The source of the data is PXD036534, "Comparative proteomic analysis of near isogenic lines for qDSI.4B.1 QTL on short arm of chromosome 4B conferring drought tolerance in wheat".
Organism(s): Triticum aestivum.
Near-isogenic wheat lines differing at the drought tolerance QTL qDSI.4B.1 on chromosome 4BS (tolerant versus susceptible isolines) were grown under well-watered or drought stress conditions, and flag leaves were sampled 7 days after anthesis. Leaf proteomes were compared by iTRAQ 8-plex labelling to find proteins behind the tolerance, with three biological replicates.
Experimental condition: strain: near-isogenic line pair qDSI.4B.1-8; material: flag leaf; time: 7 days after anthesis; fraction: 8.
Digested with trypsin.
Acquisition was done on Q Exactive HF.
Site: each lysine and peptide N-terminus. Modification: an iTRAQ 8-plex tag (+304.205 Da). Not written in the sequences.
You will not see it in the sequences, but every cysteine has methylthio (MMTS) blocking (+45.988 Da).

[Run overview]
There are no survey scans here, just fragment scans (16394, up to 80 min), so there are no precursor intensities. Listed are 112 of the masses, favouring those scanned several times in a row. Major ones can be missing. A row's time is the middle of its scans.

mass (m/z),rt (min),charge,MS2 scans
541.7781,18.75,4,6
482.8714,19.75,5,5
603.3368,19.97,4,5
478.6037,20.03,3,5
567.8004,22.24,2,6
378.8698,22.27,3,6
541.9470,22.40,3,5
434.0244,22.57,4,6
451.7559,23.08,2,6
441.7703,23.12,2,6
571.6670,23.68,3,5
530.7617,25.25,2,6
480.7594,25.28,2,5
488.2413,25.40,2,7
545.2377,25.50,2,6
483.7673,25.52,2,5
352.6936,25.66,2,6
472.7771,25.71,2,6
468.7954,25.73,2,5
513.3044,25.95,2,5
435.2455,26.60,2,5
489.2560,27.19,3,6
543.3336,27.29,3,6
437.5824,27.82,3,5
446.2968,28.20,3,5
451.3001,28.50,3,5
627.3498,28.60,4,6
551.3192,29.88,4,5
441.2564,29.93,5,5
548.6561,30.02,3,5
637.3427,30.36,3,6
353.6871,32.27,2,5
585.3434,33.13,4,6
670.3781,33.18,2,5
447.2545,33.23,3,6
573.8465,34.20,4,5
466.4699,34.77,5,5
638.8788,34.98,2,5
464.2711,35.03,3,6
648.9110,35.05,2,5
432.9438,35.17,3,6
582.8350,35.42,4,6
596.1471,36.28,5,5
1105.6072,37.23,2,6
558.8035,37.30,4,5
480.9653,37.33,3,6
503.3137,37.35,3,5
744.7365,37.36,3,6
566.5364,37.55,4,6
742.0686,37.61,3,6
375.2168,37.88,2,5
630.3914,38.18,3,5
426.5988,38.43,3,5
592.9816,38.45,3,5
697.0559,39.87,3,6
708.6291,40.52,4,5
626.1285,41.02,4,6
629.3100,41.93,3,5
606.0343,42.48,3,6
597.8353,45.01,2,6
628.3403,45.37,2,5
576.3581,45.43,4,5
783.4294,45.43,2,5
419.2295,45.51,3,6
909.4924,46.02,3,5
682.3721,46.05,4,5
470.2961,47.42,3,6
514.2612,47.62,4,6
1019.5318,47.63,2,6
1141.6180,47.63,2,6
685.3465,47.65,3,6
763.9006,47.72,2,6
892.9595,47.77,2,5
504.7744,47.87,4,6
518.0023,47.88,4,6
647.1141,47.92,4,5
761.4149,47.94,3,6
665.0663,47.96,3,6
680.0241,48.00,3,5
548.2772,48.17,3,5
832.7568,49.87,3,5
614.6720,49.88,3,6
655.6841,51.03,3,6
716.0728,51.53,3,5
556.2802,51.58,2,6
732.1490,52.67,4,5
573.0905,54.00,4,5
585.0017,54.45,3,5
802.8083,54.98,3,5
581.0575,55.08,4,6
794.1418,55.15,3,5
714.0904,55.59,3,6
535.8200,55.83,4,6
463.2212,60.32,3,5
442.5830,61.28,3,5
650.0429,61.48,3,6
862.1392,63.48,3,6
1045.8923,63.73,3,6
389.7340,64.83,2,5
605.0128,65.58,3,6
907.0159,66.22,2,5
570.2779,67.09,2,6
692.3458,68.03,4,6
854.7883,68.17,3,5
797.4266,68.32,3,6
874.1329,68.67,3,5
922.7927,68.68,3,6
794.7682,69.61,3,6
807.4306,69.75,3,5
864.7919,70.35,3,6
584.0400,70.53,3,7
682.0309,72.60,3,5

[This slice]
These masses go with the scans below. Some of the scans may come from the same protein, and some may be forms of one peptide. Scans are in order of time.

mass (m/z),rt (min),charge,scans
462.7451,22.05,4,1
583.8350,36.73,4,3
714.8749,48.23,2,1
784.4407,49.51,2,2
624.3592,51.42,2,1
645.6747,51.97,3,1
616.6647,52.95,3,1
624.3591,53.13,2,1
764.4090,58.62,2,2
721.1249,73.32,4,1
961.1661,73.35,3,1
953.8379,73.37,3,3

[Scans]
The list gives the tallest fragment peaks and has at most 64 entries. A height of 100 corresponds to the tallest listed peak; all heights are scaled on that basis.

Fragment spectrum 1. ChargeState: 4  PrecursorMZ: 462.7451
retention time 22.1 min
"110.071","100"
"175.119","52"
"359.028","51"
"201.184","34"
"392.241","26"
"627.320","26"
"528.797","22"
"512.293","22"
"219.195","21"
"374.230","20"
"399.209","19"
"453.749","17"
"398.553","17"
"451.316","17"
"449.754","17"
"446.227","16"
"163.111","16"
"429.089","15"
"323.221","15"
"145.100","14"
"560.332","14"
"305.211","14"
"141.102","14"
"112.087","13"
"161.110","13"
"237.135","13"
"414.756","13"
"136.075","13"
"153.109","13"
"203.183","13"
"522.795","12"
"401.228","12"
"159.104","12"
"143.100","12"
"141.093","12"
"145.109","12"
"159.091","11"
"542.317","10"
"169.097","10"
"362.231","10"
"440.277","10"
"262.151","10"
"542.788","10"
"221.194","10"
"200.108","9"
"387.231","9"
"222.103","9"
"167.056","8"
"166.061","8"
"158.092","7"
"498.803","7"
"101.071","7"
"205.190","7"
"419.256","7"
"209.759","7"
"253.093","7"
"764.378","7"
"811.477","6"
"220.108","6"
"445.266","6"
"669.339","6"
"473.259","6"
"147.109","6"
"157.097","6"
Peak annotations:
| m/z | ion |
|---|---|
| 175.119 | y1 +R |
| 262.151 | y2 +S |
| 399.209 | y3 +H |
| 200.108 | y3^2+ |
| 512.293 | y4 +I |
| 627.320 | y5 +D |
| 764.378 | y6 +H |
| 362.231 | b1 +G |
| 419.256 | b2 +G |
| 401.228 | b5^2+ +PRE |
| 449.754 | b6^2+ +P |
| 542.788 | b7^2+ +W |
| 446.227 | b9^3+ +HD |
| 158.092 | y1-NH3 |
| 110.071 | Imm-H |
| 112.087 | Imm-R-NH3 |
| 159.091 | Imm-W |
| 305.211 | whole tag |
Call: GGPREPWHDIHSR
Estimated probability: 99%
Close rivals: none close
Source protein: Phospholipase D (LOC123069109, A0A9R1JT54)

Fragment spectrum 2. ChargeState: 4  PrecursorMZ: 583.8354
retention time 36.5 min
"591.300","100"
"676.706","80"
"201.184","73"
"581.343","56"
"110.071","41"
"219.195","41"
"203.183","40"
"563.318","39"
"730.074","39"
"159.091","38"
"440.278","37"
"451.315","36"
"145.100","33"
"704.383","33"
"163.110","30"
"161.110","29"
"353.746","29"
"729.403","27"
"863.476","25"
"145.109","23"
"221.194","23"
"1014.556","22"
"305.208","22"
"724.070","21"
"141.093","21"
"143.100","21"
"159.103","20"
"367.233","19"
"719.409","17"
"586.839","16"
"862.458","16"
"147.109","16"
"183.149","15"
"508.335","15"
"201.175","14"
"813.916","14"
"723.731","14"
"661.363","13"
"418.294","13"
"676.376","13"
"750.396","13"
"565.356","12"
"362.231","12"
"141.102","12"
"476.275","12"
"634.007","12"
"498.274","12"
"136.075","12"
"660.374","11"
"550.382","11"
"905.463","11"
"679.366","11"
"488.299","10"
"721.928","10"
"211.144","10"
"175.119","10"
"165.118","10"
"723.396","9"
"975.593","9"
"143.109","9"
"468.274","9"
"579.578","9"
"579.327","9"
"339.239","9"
Peak annotations: none
Call: unassigned

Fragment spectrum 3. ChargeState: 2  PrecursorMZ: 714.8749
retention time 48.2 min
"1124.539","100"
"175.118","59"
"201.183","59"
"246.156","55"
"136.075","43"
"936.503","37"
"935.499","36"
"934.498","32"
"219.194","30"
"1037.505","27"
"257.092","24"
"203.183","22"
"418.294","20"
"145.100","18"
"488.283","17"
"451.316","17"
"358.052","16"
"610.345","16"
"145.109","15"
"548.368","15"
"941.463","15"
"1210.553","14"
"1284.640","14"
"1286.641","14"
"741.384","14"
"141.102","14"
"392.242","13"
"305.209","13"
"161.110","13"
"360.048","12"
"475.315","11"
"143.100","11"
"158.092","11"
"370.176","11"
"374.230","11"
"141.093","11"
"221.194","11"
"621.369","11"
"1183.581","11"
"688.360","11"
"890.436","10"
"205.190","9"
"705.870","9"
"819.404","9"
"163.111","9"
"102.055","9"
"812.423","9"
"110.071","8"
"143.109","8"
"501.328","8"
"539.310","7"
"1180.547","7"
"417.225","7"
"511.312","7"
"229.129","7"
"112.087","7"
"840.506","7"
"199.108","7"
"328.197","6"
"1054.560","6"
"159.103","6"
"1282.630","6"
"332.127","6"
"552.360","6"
Peak annotations:
| m/z | ion |
|---|---|
| 175.118 | y1 +R |
| 246.156 | y2 +A |
| 488.283 | y4 +LE |
| 688.360 | y6 +AE |
| 819.404 | y7 +M |
| 890.436 | y8 +A |
| 1037.505 | y9 +F |
| 392.242 | b1 +S |
| 539.310 | b2 +F |
| 610.345 | b3 +A |
| 741.384 | b4 +M |
| 812.423 | b5 +A |
| 941.463 | b6 +E |
| 1054.560 | b7 +L |
| 1183.581 | b8 +E |
| 158.092 | y1-NH3 |
| 229.129 | y2-NH3 |
| 511.312 | a2 |
| 705.870 | prec-H2O^2+ |
| 332.127 | MAE internal |
| 102.055 | Imm-E |
| 112.087 | Imm-R-NH3 |
| 305.209 | whole tag |
Call: SFAMAELEAR
Estimated probability: 99%
Close rivals: none close
Source protein: Clp R domain-containing protein (CFC21_062297, A0A9R1GWU6)

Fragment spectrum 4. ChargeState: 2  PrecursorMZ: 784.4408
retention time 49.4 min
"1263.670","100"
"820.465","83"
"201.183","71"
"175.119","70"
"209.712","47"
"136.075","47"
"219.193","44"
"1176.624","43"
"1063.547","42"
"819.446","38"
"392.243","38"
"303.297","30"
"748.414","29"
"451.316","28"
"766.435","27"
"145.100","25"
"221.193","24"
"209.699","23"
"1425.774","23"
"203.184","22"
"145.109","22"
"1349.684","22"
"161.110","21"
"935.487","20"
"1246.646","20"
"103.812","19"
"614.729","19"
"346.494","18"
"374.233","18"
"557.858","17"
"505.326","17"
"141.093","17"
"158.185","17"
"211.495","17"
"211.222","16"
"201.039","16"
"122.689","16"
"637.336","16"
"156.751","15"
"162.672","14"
Peak annotations:
| m/z | ion |
|---|---|
| 175.119 | y1 +R |
| 820.465 | y7 |
| 935.487 | y8 +D |
| 1063.547 | y9 +Q |
| 1176.624 | y10 +I |
| 392.243 | b1 +S |
| 505.326 | b2 +I |
| 748.414 | b4 +QD |
| 819.446 | b5 +A |
| 136.075 | Imm-Y |
Call: SIQDAYINAIR
Estimated probability: 99%
Close rivals: none close
Source protein: Phospholipase D (LOC123069109, A0A9R1JT54)

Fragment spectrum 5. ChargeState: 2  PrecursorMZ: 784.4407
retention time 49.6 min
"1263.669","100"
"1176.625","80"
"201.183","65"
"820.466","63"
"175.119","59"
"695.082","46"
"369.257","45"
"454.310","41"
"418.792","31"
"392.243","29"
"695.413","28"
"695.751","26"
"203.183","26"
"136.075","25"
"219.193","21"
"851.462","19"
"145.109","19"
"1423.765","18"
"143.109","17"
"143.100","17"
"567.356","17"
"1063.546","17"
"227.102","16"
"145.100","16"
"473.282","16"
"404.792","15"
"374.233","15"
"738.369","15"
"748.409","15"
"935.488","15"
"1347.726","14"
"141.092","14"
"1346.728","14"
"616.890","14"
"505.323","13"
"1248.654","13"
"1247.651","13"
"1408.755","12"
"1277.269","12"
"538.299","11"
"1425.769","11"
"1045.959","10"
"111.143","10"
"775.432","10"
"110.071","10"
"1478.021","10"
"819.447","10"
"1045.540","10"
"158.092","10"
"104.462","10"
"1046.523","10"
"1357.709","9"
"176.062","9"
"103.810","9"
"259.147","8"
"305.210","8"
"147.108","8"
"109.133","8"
Same precursor as scan 4 and at about the same time. Shared peaks include scan 4's b2, b4, b5, y1, y7, y8, y9 and y10.
Peak annotations:
| m/z | ion |
|---|---|
| 175.119 | y1 +R |
| 473.282 | y4 +NAI |
| 820.466 | y7 +AYI |
| 935.488 | y8 +D |
| 1063.546 | y9 +Q |
| 1176.625 | y10 +I |
| 392.243 | b1 +S |
| 505.323 | b2 +I |
| 748.409 | b4 +QD |
| 819.447 | b5 +A |
| 158.092 | y1-NH3 |
| 1045.540 | y9-H2O |
| 1046.523 | y9-NH3 |
| 775.432 | prec-H2O^2+ |
| 136.075 | Imm-Y |
| 305.210 | whole tag |
Call: SIQDAYINAIR
Estimated probability: 99%
Close rivals: none close
Source protein: Phospholipase D (LOC123069109, A0A9R1JT54)

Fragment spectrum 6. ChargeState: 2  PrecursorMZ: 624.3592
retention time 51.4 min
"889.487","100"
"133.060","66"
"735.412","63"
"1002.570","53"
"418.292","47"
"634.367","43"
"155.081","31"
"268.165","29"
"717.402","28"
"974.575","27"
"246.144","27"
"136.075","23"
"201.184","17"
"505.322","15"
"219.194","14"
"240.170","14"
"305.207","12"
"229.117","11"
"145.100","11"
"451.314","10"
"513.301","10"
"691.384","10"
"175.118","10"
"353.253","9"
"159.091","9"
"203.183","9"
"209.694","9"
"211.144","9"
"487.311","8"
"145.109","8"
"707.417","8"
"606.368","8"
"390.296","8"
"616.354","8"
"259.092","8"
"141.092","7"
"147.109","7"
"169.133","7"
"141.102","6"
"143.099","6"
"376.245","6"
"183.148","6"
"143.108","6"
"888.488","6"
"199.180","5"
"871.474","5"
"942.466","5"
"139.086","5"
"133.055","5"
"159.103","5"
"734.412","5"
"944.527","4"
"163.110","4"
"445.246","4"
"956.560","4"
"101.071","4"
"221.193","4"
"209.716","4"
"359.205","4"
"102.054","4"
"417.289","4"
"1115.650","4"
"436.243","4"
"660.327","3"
Peak annotations:
| m/z | ion |
|---|---|
| 133.060 | y1 +N |
| 246.144 | y2 +I |
| 513.301 | y5 +PGL |
| 418.292 | b1 +L |
| 505.322 | b2 +S |
| 634.367 | b3 +E |
| 735.412 | b4 +T |
| 889.487 | b6 +PG |
| 1002.570 | b7 +L |
| 1115.650 | b8 +I |
| 229.117 | y2-NH3 |
| 487.311 | b2-H2O |
| 616.354 | b3-H2O |
| 717.402 | b4-H2O |
| 871.474 | b6-H2O |
| 390.296 | a1 |
| 606.368 | a3 |
| 707.417 | a4 |
| 974.575 | a7 |
| 155.081 | PG internal |
| 268.165 | PGL internal |
| 102.054 | Imm-E |
Call: LSETPGLIN
Estimated probability: 99%
Close rivals: none close
Source protein: Glycine cleavage system H protein (LOC543355, A0A3B6NSE8)

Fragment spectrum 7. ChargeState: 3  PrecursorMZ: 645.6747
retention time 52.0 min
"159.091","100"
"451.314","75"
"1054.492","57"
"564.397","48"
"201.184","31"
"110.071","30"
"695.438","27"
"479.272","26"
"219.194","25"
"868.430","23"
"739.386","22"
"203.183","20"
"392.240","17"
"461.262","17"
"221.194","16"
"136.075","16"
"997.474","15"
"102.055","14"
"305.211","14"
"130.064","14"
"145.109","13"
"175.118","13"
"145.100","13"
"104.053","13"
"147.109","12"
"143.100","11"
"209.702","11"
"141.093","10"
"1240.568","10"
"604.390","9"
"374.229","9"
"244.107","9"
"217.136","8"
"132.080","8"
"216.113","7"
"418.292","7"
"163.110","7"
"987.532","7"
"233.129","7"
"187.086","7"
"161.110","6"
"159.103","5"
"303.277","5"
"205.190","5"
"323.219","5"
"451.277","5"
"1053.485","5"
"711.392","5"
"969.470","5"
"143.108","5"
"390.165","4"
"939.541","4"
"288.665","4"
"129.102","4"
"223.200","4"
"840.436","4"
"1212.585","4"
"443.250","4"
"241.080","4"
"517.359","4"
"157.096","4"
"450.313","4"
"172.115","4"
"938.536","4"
Peak annotations:
| m/z | ion |
|---|---|
| 451.314 | y1 +K |
| 564.397 | y2 +I |
| 695.438 | y3 +M |
| 938.536 | y5 +GW |
| 392.240 | b1 +S |
| 479.272 | b2 +S |
| 739.386 | b4 +PY |
| 868.430 | b5 +E |
| 997.474 | b6 +E |
| 1054.492 | b7 +G |
| 1240.568 | b8 +W |
| 461.262 | b2-H2O |
| 451.277 | a2 |
| 711.392 | a4 |
| 840.436 | a5 |
| 969.470 | a6 |
| 216.113 | GW-CO internal |
| 244.107 | GW internal |
| 390.165 | PYE internal |
| 102.055 | Imm-E |
| 104.053 | Imm-M |
| 136.075 | Imm-Y |
| 159.091 | Imm-W |
| 305.211 | whole tag |
Call: SSPYEEGWMIK
Estimated probability: 99%
Close rivals: none close
Source protein: Glycine cleavage system H protein (LOC543355, A0A3B6NSE8)

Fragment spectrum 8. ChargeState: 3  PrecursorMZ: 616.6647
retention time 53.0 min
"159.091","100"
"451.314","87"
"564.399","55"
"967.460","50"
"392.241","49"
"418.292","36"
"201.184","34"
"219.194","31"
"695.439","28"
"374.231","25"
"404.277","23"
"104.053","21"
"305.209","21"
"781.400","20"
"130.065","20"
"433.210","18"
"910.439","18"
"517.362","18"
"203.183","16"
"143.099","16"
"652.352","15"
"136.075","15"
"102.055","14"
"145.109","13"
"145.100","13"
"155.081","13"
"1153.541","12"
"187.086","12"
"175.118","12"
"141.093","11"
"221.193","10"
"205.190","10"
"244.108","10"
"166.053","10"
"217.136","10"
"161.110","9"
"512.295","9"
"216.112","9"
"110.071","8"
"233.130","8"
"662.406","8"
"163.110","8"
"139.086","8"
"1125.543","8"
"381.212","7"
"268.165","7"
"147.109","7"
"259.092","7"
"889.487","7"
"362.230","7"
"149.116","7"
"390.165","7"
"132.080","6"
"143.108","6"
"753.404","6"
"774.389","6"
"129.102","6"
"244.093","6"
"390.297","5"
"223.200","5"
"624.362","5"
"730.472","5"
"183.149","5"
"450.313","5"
Compared with scan 7, this peptide measures about 87.03 Da lighter. The peaks in common include scan 7's b1, y1, y2 and y3. Moved by the same mass: that scan's b4 to 652.352 (b3 here), b5 to 781.400 (b4 here), b6 to 910.439 (b5 here), b7 to 967.460 (b6 here), b8 to 1153.541 (b7 here).
Peak annotations:
| m/z | ion |
|---|---|
| 451.314 | y1 +K |
| 564.399 | y2 +I |
| 695.439 | y3 +M |
| 392.241 | b1 +S |
| 652.352 | b3 +PY |
| 781.400 | b4 +E |
| 910.439 | b5 +E |
| 967.460 | b6 +G |
| 1153.541 | b7 +W |
| 624.362 | a3 |
| 753.404 | a4 |
| 1125.543 | a7 |
| 216.112 | GW-CO internal |
| 244.108 | GW internal |
| 259.092 | EE internal |
| 390.165 | PYE internal |
| 102.055 | Imm-E |
| 104.053 | Imm-M |
| 136.075 | Imm-Y |
| 159.091 | Imm-W |
| 305.209 | whole tag |
Call: SPYEEGWMIK
Estimated probability: 99%
Close rivals: none close
Source protein: Glycine cleavage system H protein (LOC543355, A0A3B6NSE8)

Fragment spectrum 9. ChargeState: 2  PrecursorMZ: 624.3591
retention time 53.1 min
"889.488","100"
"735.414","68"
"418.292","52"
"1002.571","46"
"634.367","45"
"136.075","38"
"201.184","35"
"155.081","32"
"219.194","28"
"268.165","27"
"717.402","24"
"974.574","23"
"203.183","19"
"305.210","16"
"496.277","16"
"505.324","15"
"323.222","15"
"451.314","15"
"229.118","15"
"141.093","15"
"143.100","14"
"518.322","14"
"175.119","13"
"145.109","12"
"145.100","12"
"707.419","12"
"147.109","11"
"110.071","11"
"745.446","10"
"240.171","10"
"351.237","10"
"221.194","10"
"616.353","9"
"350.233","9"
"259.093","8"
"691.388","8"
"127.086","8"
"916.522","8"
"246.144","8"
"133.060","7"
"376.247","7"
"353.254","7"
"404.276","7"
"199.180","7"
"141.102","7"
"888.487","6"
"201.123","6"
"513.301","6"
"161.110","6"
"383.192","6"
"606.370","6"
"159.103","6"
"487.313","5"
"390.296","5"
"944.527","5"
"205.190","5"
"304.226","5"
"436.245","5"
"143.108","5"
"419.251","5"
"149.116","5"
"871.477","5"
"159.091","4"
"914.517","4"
Same precursor as scan 6, but 2 min later. The peaks in common include scan 6's b2, b3, b4, b6, b7, y1, y2 and y5.
Peak annotations:
| m/z | ion |
|---|---|
| 133.060 | y1 +N |
| 246.144 | y2 +I |
| 513.301 | y5 +PGL |
| 418.292 | b1 +L |
| 505.324 | b2 +S |
| 634.367 | b3 +E |
| 735.414 | b4 +T |
| 889.488 | b6 +PG |
| 1002.571 | b7 +L |
| 229.118 | y2-NH3 |
| 496.277 | y5-NH3 |
| 487.313 | b2-H2O |
| 616.353 | b3-H2O |
| 717.402 | b4-H2O |
| 871.477 | b6-H2O |
| 390.296 | a1 |
| 606.370 | a3 |
| 707.419 | a4 |
| 974.574 | a7 |
| 127.086 | PG-CO internal |
| 155.081 | PG internal |
| 268.165 | PGL internal |
| 305.210 | whole tag |
Call: LSETPGLIN
Estimated probability: 99%
Close rivals: none close
Source protein: Glycine cleavage system H protein (LOC543355, A0A3B6NSE8)

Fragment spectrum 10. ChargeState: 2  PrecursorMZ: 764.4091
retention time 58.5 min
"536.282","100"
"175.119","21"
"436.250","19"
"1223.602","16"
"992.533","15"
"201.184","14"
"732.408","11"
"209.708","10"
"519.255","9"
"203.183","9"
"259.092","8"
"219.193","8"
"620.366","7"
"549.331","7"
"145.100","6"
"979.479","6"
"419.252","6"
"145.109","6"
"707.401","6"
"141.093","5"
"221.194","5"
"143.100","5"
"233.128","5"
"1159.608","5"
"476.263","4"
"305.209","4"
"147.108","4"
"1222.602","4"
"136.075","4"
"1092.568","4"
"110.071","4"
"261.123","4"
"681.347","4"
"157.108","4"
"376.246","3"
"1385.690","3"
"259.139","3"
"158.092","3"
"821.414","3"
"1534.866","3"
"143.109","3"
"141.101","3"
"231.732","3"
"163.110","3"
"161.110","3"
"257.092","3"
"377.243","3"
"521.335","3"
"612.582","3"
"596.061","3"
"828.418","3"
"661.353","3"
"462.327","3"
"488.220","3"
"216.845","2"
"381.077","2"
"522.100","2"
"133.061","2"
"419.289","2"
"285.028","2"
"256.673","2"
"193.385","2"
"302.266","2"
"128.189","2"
Peak annotations:
| m/z | ion |
|---|---|
| 175.119 | y1 +R |
| 536.282 | y4 +PYT |
| 821.414 | y7 +LGD |
| 979.479 | y9 +AS |
| 1092.568 | y10 +L |
| 436.250 | b1 +M |
| 549.331 | b2 +L |
| 620.366 | b3 +A |
| 707.401 | b4 +S |
| 992.533 | b7 +LGD |
| 157.108 | y1-H2O |
| 158.092 | y1-NH3 |
| 259.139 | y2-NH3 |
| 519.255 | y4-NH3 |
| 521.335 | a2 |
| 233.128 | PY-CO internal |
| 261.123 | PY internal |
| 136.075 | Imm-Y |
| 305.209 | whole tag |
Call: MLASLGDPYTR
Estimated probability: 99%
Close rivals: none close
Source protein: C-terminal processing peptidase (LOC123078736, A0A3B6GSE3)

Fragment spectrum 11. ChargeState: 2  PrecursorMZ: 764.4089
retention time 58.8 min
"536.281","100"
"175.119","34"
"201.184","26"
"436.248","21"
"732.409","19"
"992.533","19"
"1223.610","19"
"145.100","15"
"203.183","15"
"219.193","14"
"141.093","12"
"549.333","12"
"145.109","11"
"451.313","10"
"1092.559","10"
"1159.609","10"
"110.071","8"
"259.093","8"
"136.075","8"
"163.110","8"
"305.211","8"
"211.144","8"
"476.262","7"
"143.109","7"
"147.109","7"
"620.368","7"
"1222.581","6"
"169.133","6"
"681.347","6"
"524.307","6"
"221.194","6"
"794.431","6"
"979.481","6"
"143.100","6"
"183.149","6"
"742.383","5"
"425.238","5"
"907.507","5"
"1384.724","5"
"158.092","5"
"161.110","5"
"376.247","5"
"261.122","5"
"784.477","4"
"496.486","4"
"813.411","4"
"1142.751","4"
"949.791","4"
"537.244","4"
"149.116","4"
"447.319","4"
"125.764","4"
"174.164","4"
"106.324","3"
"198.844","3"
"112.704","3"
Same precursor as scan 10 and at about the same time. Recurring here: scan 10's b1, b2, b3, b7, y1, y4, y9 and y10.
Peak annotations:
| m/z | ion |
|---|---|
| 175.119 | y1 +R |
| 536.281 | y4 +PYT |
| 979.481 | y9 |
| 1092.559 | y10 +L |
| 436.248 | b1 +M |
| 549.333 | b2 +L |
| 620.368 | b3 +A |
| 992.533 | b7 |
| 158.092 | y1-NH3 |
| 136.075 | Imm-Y |
| 305.211 | whole tag |
Call: MLASLGDPYTR
Estimated probability: 95%
Close rivals: none close
Source protein: C-terminal processing peptidase (LOC123078736, A0A3B6GSE3)

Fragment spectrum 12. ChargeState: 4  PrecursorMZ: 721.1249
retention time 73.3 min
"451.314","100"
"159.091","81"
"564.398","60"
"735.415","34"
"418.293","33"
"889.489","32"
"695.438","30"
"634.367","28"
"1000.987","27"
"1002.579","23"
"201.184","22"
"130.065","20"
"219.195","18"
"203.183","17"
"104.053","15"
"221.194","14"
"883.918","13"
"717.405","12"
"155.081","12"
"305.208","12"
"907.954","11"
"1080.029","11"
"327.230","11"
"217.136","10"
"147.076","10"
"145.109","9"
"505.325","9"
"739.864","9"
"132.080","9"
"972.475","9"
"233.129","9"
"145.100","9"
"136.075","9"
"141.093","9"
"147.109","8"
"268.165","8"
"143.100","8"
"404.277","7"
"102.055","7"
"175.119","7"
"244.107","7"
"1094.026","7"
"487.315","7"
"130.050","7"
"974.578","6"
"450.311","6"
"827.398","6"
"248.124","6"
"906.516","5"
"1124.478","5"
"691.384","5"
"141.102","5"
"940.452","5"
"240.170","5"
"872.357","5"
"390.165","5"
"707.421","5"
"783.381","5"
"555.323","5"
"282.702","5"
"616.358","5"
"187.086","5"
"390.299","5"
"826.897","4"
Against scan 7, this peptide measures about 946.47 Da heavier. Recurring here: that scan's y1, y2 and y3.
Peak annotations:
| m/z | ion |
|---|---|
| 451.314 | y1 +K |
| 564.398 | y2 +I |
| 282.702 | y2^2+ |
| 695.438 | y3 +M |
| 739.864 | y9^2+ |
| 783.381 | y10^2+ +S |
| 826.897 | y11^2+ +S |
| 883.918 | y12^2+ +N |
| 940.452 | y13^2+ +I |
| 418.293 | b1 +L |
| 505.325 | b2 +S |
| 634.367 | b3 +E |
| 735.415 | b4 +T |
| 889.489 | b6 +PG |
| 1002.579 | b7 +L |
| 487.315 | b2-H2O |
| 616.358 | b3-H2O |
| 717.405 | b4-H2O |
| 390.299 | a1 |
| 707.421 | a4 |
| 974.578 | a7 |
| 155.081 | PG internal |
| 244.107 | GW internal |
| 268.165 | PGL internal |
| 102.055 | Imm-E |
| 104.053 | Imm-M |
| 136.075 | Imm-Y |
| 159.091 | Imm-W |
| 305.208 | whole tag |
| 827.398 | y11^2+ 13C |
Call: LSETPGLINSSPYEEGWMIK with a sodium ion in place of a proton (+21.982 Da); the site is not settled
Estimated probability: 90%
Close rivals: none close
Source protein: Glycine cleavage system H protein (LOC543355, A0A3B6NSE8)

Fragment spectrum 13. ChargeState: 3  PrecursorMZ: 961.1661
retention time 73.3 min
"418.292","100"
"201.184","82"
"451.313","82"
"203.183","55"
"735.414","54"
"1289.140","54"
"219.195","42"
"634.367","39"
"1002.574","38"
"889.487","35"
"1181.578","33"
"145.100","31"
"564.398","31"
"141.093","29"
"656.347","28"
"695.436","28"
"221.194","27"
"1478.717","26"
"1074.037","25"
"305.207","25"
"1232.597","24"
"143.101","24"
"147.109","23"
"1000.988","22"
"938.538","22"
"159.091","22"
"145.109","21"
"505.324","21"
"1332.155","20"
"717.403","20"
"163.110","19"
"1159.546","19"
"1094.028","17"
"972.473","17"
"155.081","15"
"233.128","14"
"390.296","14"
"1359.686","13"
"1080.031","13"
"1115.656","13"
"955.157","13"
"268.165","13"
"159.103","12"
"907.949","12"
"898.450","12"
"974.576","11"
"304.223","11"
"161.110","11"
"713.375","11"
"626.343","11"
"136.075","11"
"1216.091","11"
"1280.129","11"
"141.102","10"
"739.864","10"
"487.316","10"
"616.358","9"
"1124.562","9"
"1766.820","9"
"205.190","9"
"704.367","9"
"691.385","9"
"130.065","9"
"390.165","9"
Same neutral mass as scan 12, in a different charge state and at about the same time. Recurring here: scan 12's b3, b4, b6, b7, y1, y2, y3 and y9^2+.
Peak annotations:
| m/z | ion |
|---|---|
| 451.313 | y1 +K |
| 564.398 | y2 +I |
| 695.436 | y3 +M |
| 938.538 | y5 +GW |
| 1478.717 | y9 |
| 739.864 | y9^2+ |
| 1766.820 | y12 +NSS |
| 1074.037 | y16^2+ |
| 1124.562 | y17^2+ +T |
| 1232.597 | y19^2+ +SE |
| 418.292 | b1 +L |
| 505.324 | b2 +S |
| 634.367 | b3 +E |
| 735.414 | b4 +T |
| 889.487 | b6 +PG |
| 1002.574 | b7 +L |
| 1115.656 | b8 +I |
| 487.316 | b2-H2O |
| 616.358 | b3-H2O |
| 717.403 | b4-H2O |
| 390.296 | a1 |
| 974.576 | a7 |
| 955.157 | prec-H2O^3+ |
| 155.081 | PG internal |
| 268.165 | PGL internal |
| 136.075 | Imm-Y |
| 159.091 | Imm-W |
Call: LSETPGLINSSPYEEGWMIK and a sodium ion in place of a proton (+21.982 Da), position not fixed by the fragments
Estimated probability: 90%
Close rivals: none close
Source protein: Glycine cleavage system H protein (LOC543355, A0A3B6NSE8)

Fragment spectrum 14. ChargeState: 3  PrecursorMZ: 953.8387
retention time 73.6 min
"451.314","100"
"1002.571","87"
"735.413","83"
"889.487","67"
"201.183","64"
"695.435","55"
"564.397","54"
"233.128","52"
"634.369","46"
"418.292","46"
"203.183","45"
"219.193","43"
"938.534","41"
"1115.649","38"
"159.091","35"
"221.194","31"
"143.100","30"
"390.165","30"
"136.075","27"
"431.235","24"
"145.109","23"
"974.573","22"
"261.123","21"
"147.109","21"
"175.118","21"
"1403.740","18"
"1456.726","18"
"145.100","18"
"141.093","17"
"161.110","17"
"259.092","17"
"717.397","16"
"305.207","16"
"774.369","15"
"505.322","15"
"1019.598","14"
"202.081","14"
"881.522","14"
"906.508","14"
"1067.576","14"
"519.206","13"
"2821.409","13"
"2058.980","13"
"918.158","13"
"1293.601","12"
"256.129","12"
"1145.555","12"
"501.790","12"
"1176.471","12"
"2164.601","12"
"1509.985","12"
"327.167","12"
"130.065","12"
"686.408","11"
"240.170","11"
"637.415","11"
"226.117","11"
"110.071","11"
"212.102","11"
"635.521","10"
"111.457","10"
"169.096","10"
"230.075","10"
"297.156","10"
Relative to scan 12, the neutral mass is about 21.98 Da lighter. Shared peaks include that scan's b2, b3, b4, b6, b7, y1, y2 and y3.
Peak annotations:
| m/z | ion |
|---|---|
| 451.314 | y1 +K |
| 564.397 | y2 +I |
| 695.435 | y3 +M |
| 881.522 | y4 +W |
| 938.534 | y5 +G |
| 1067.576 | y6 +E |
| 1456.726 | y9 +PYE |
| 418.292 | b1 +L |
| 505.322 | b2 +S |
| 634.369 | b3 +E |
| 735.413 | b4 +T |
| 889.487 | b6 +PG |
| 1002.571 | b7 +L |
| 1115.649 | b8 +I |
| 1403.740 | b11 +NSS |
| 717.397 | b4-H2O |
| 974.573 | a7 |
| 202.081 | NS internal |
| 233.128 | PY-CO internal |
| 256.129 | TPG internal |
| 259.092 | EE internal |
| 261.123 | PY internal |
| 390.165 | PYE internal |
| 519.206 | PYEE internal |
| 136.075 | Imm-Y |
| 159.091 | Imm-W |
Call: LSETPGLINSSPYEEGWMIK
Estimated probability: 99%
Close rivals: none close
Source protein: Glycine cleavage system H protein (LOC543355, A0A3B6NSE8)

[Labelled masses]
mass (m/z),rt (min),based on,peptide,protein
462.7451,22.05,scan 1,GGPREPWHDIHSR,Phospholipase D (A0A9R1JT54)
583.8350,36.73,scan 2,unknown,-
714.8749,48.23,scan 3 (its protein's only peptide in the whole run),SFAMAELEAR,Clp R domain-containing protein (A0A9R1GWU6) (rests on one peptide)
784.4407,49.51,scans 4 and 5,SIQDAYINAIR,Phospholipase D (A0A9R1JT54)
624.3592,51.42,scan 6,LSETPGLIN,Glycine cleavage system H protein (A0A3B6NSE8)
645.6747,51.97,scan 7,SSPYEEGWMIK,Glycine cleavage system H protein (A0A3B6NSE8)
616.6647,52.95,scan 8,SPYEEGWMIK,Glycine cleavage system H protein (A0A3B6NSE8)
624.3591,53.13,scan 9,LSETPGLIN,Glycine cleavage system H protein (A0A3B6NSE8)
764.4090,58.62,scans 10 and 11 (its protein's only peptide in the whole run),MLASLGDPYTR,C-terminal processing peptidase (A0A3B6GSE3) (rests on one peptide)
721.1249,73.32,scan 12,LSETPGLINSSPYEEGWMIK + a sodium ion in place of a proton (+21.982 Da) (site open),Glycine cleavage system H protein (A0A3B6NSE8)
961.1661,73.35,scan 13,LSETPGLINSSPYEEGWMIK + a sodium ion in place of a proton (+21.982 Da) (site open),Glycine cleavage system H protein (A0A3B6NSE8)
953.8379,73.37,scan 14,LSETPGLINSSPYEEGWMIK,Glycine cleavage system H protein (A0A3B6NSE8)

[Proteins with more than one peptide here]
- Scans 1, 4 and 5: 2 peptides of Phospholipase D (LOC123069109, A0A9R1JT54). These scans cover residues 401-413 and 503-513 of its 812 residues.
- Scans 6, 7, 8, 9, 12, 13 and 14: 4 peptides of Glycine cleavage system H protein (LOC543355, A0A3B6NSE8). These scans cover residues 117-136 of its 164 residues.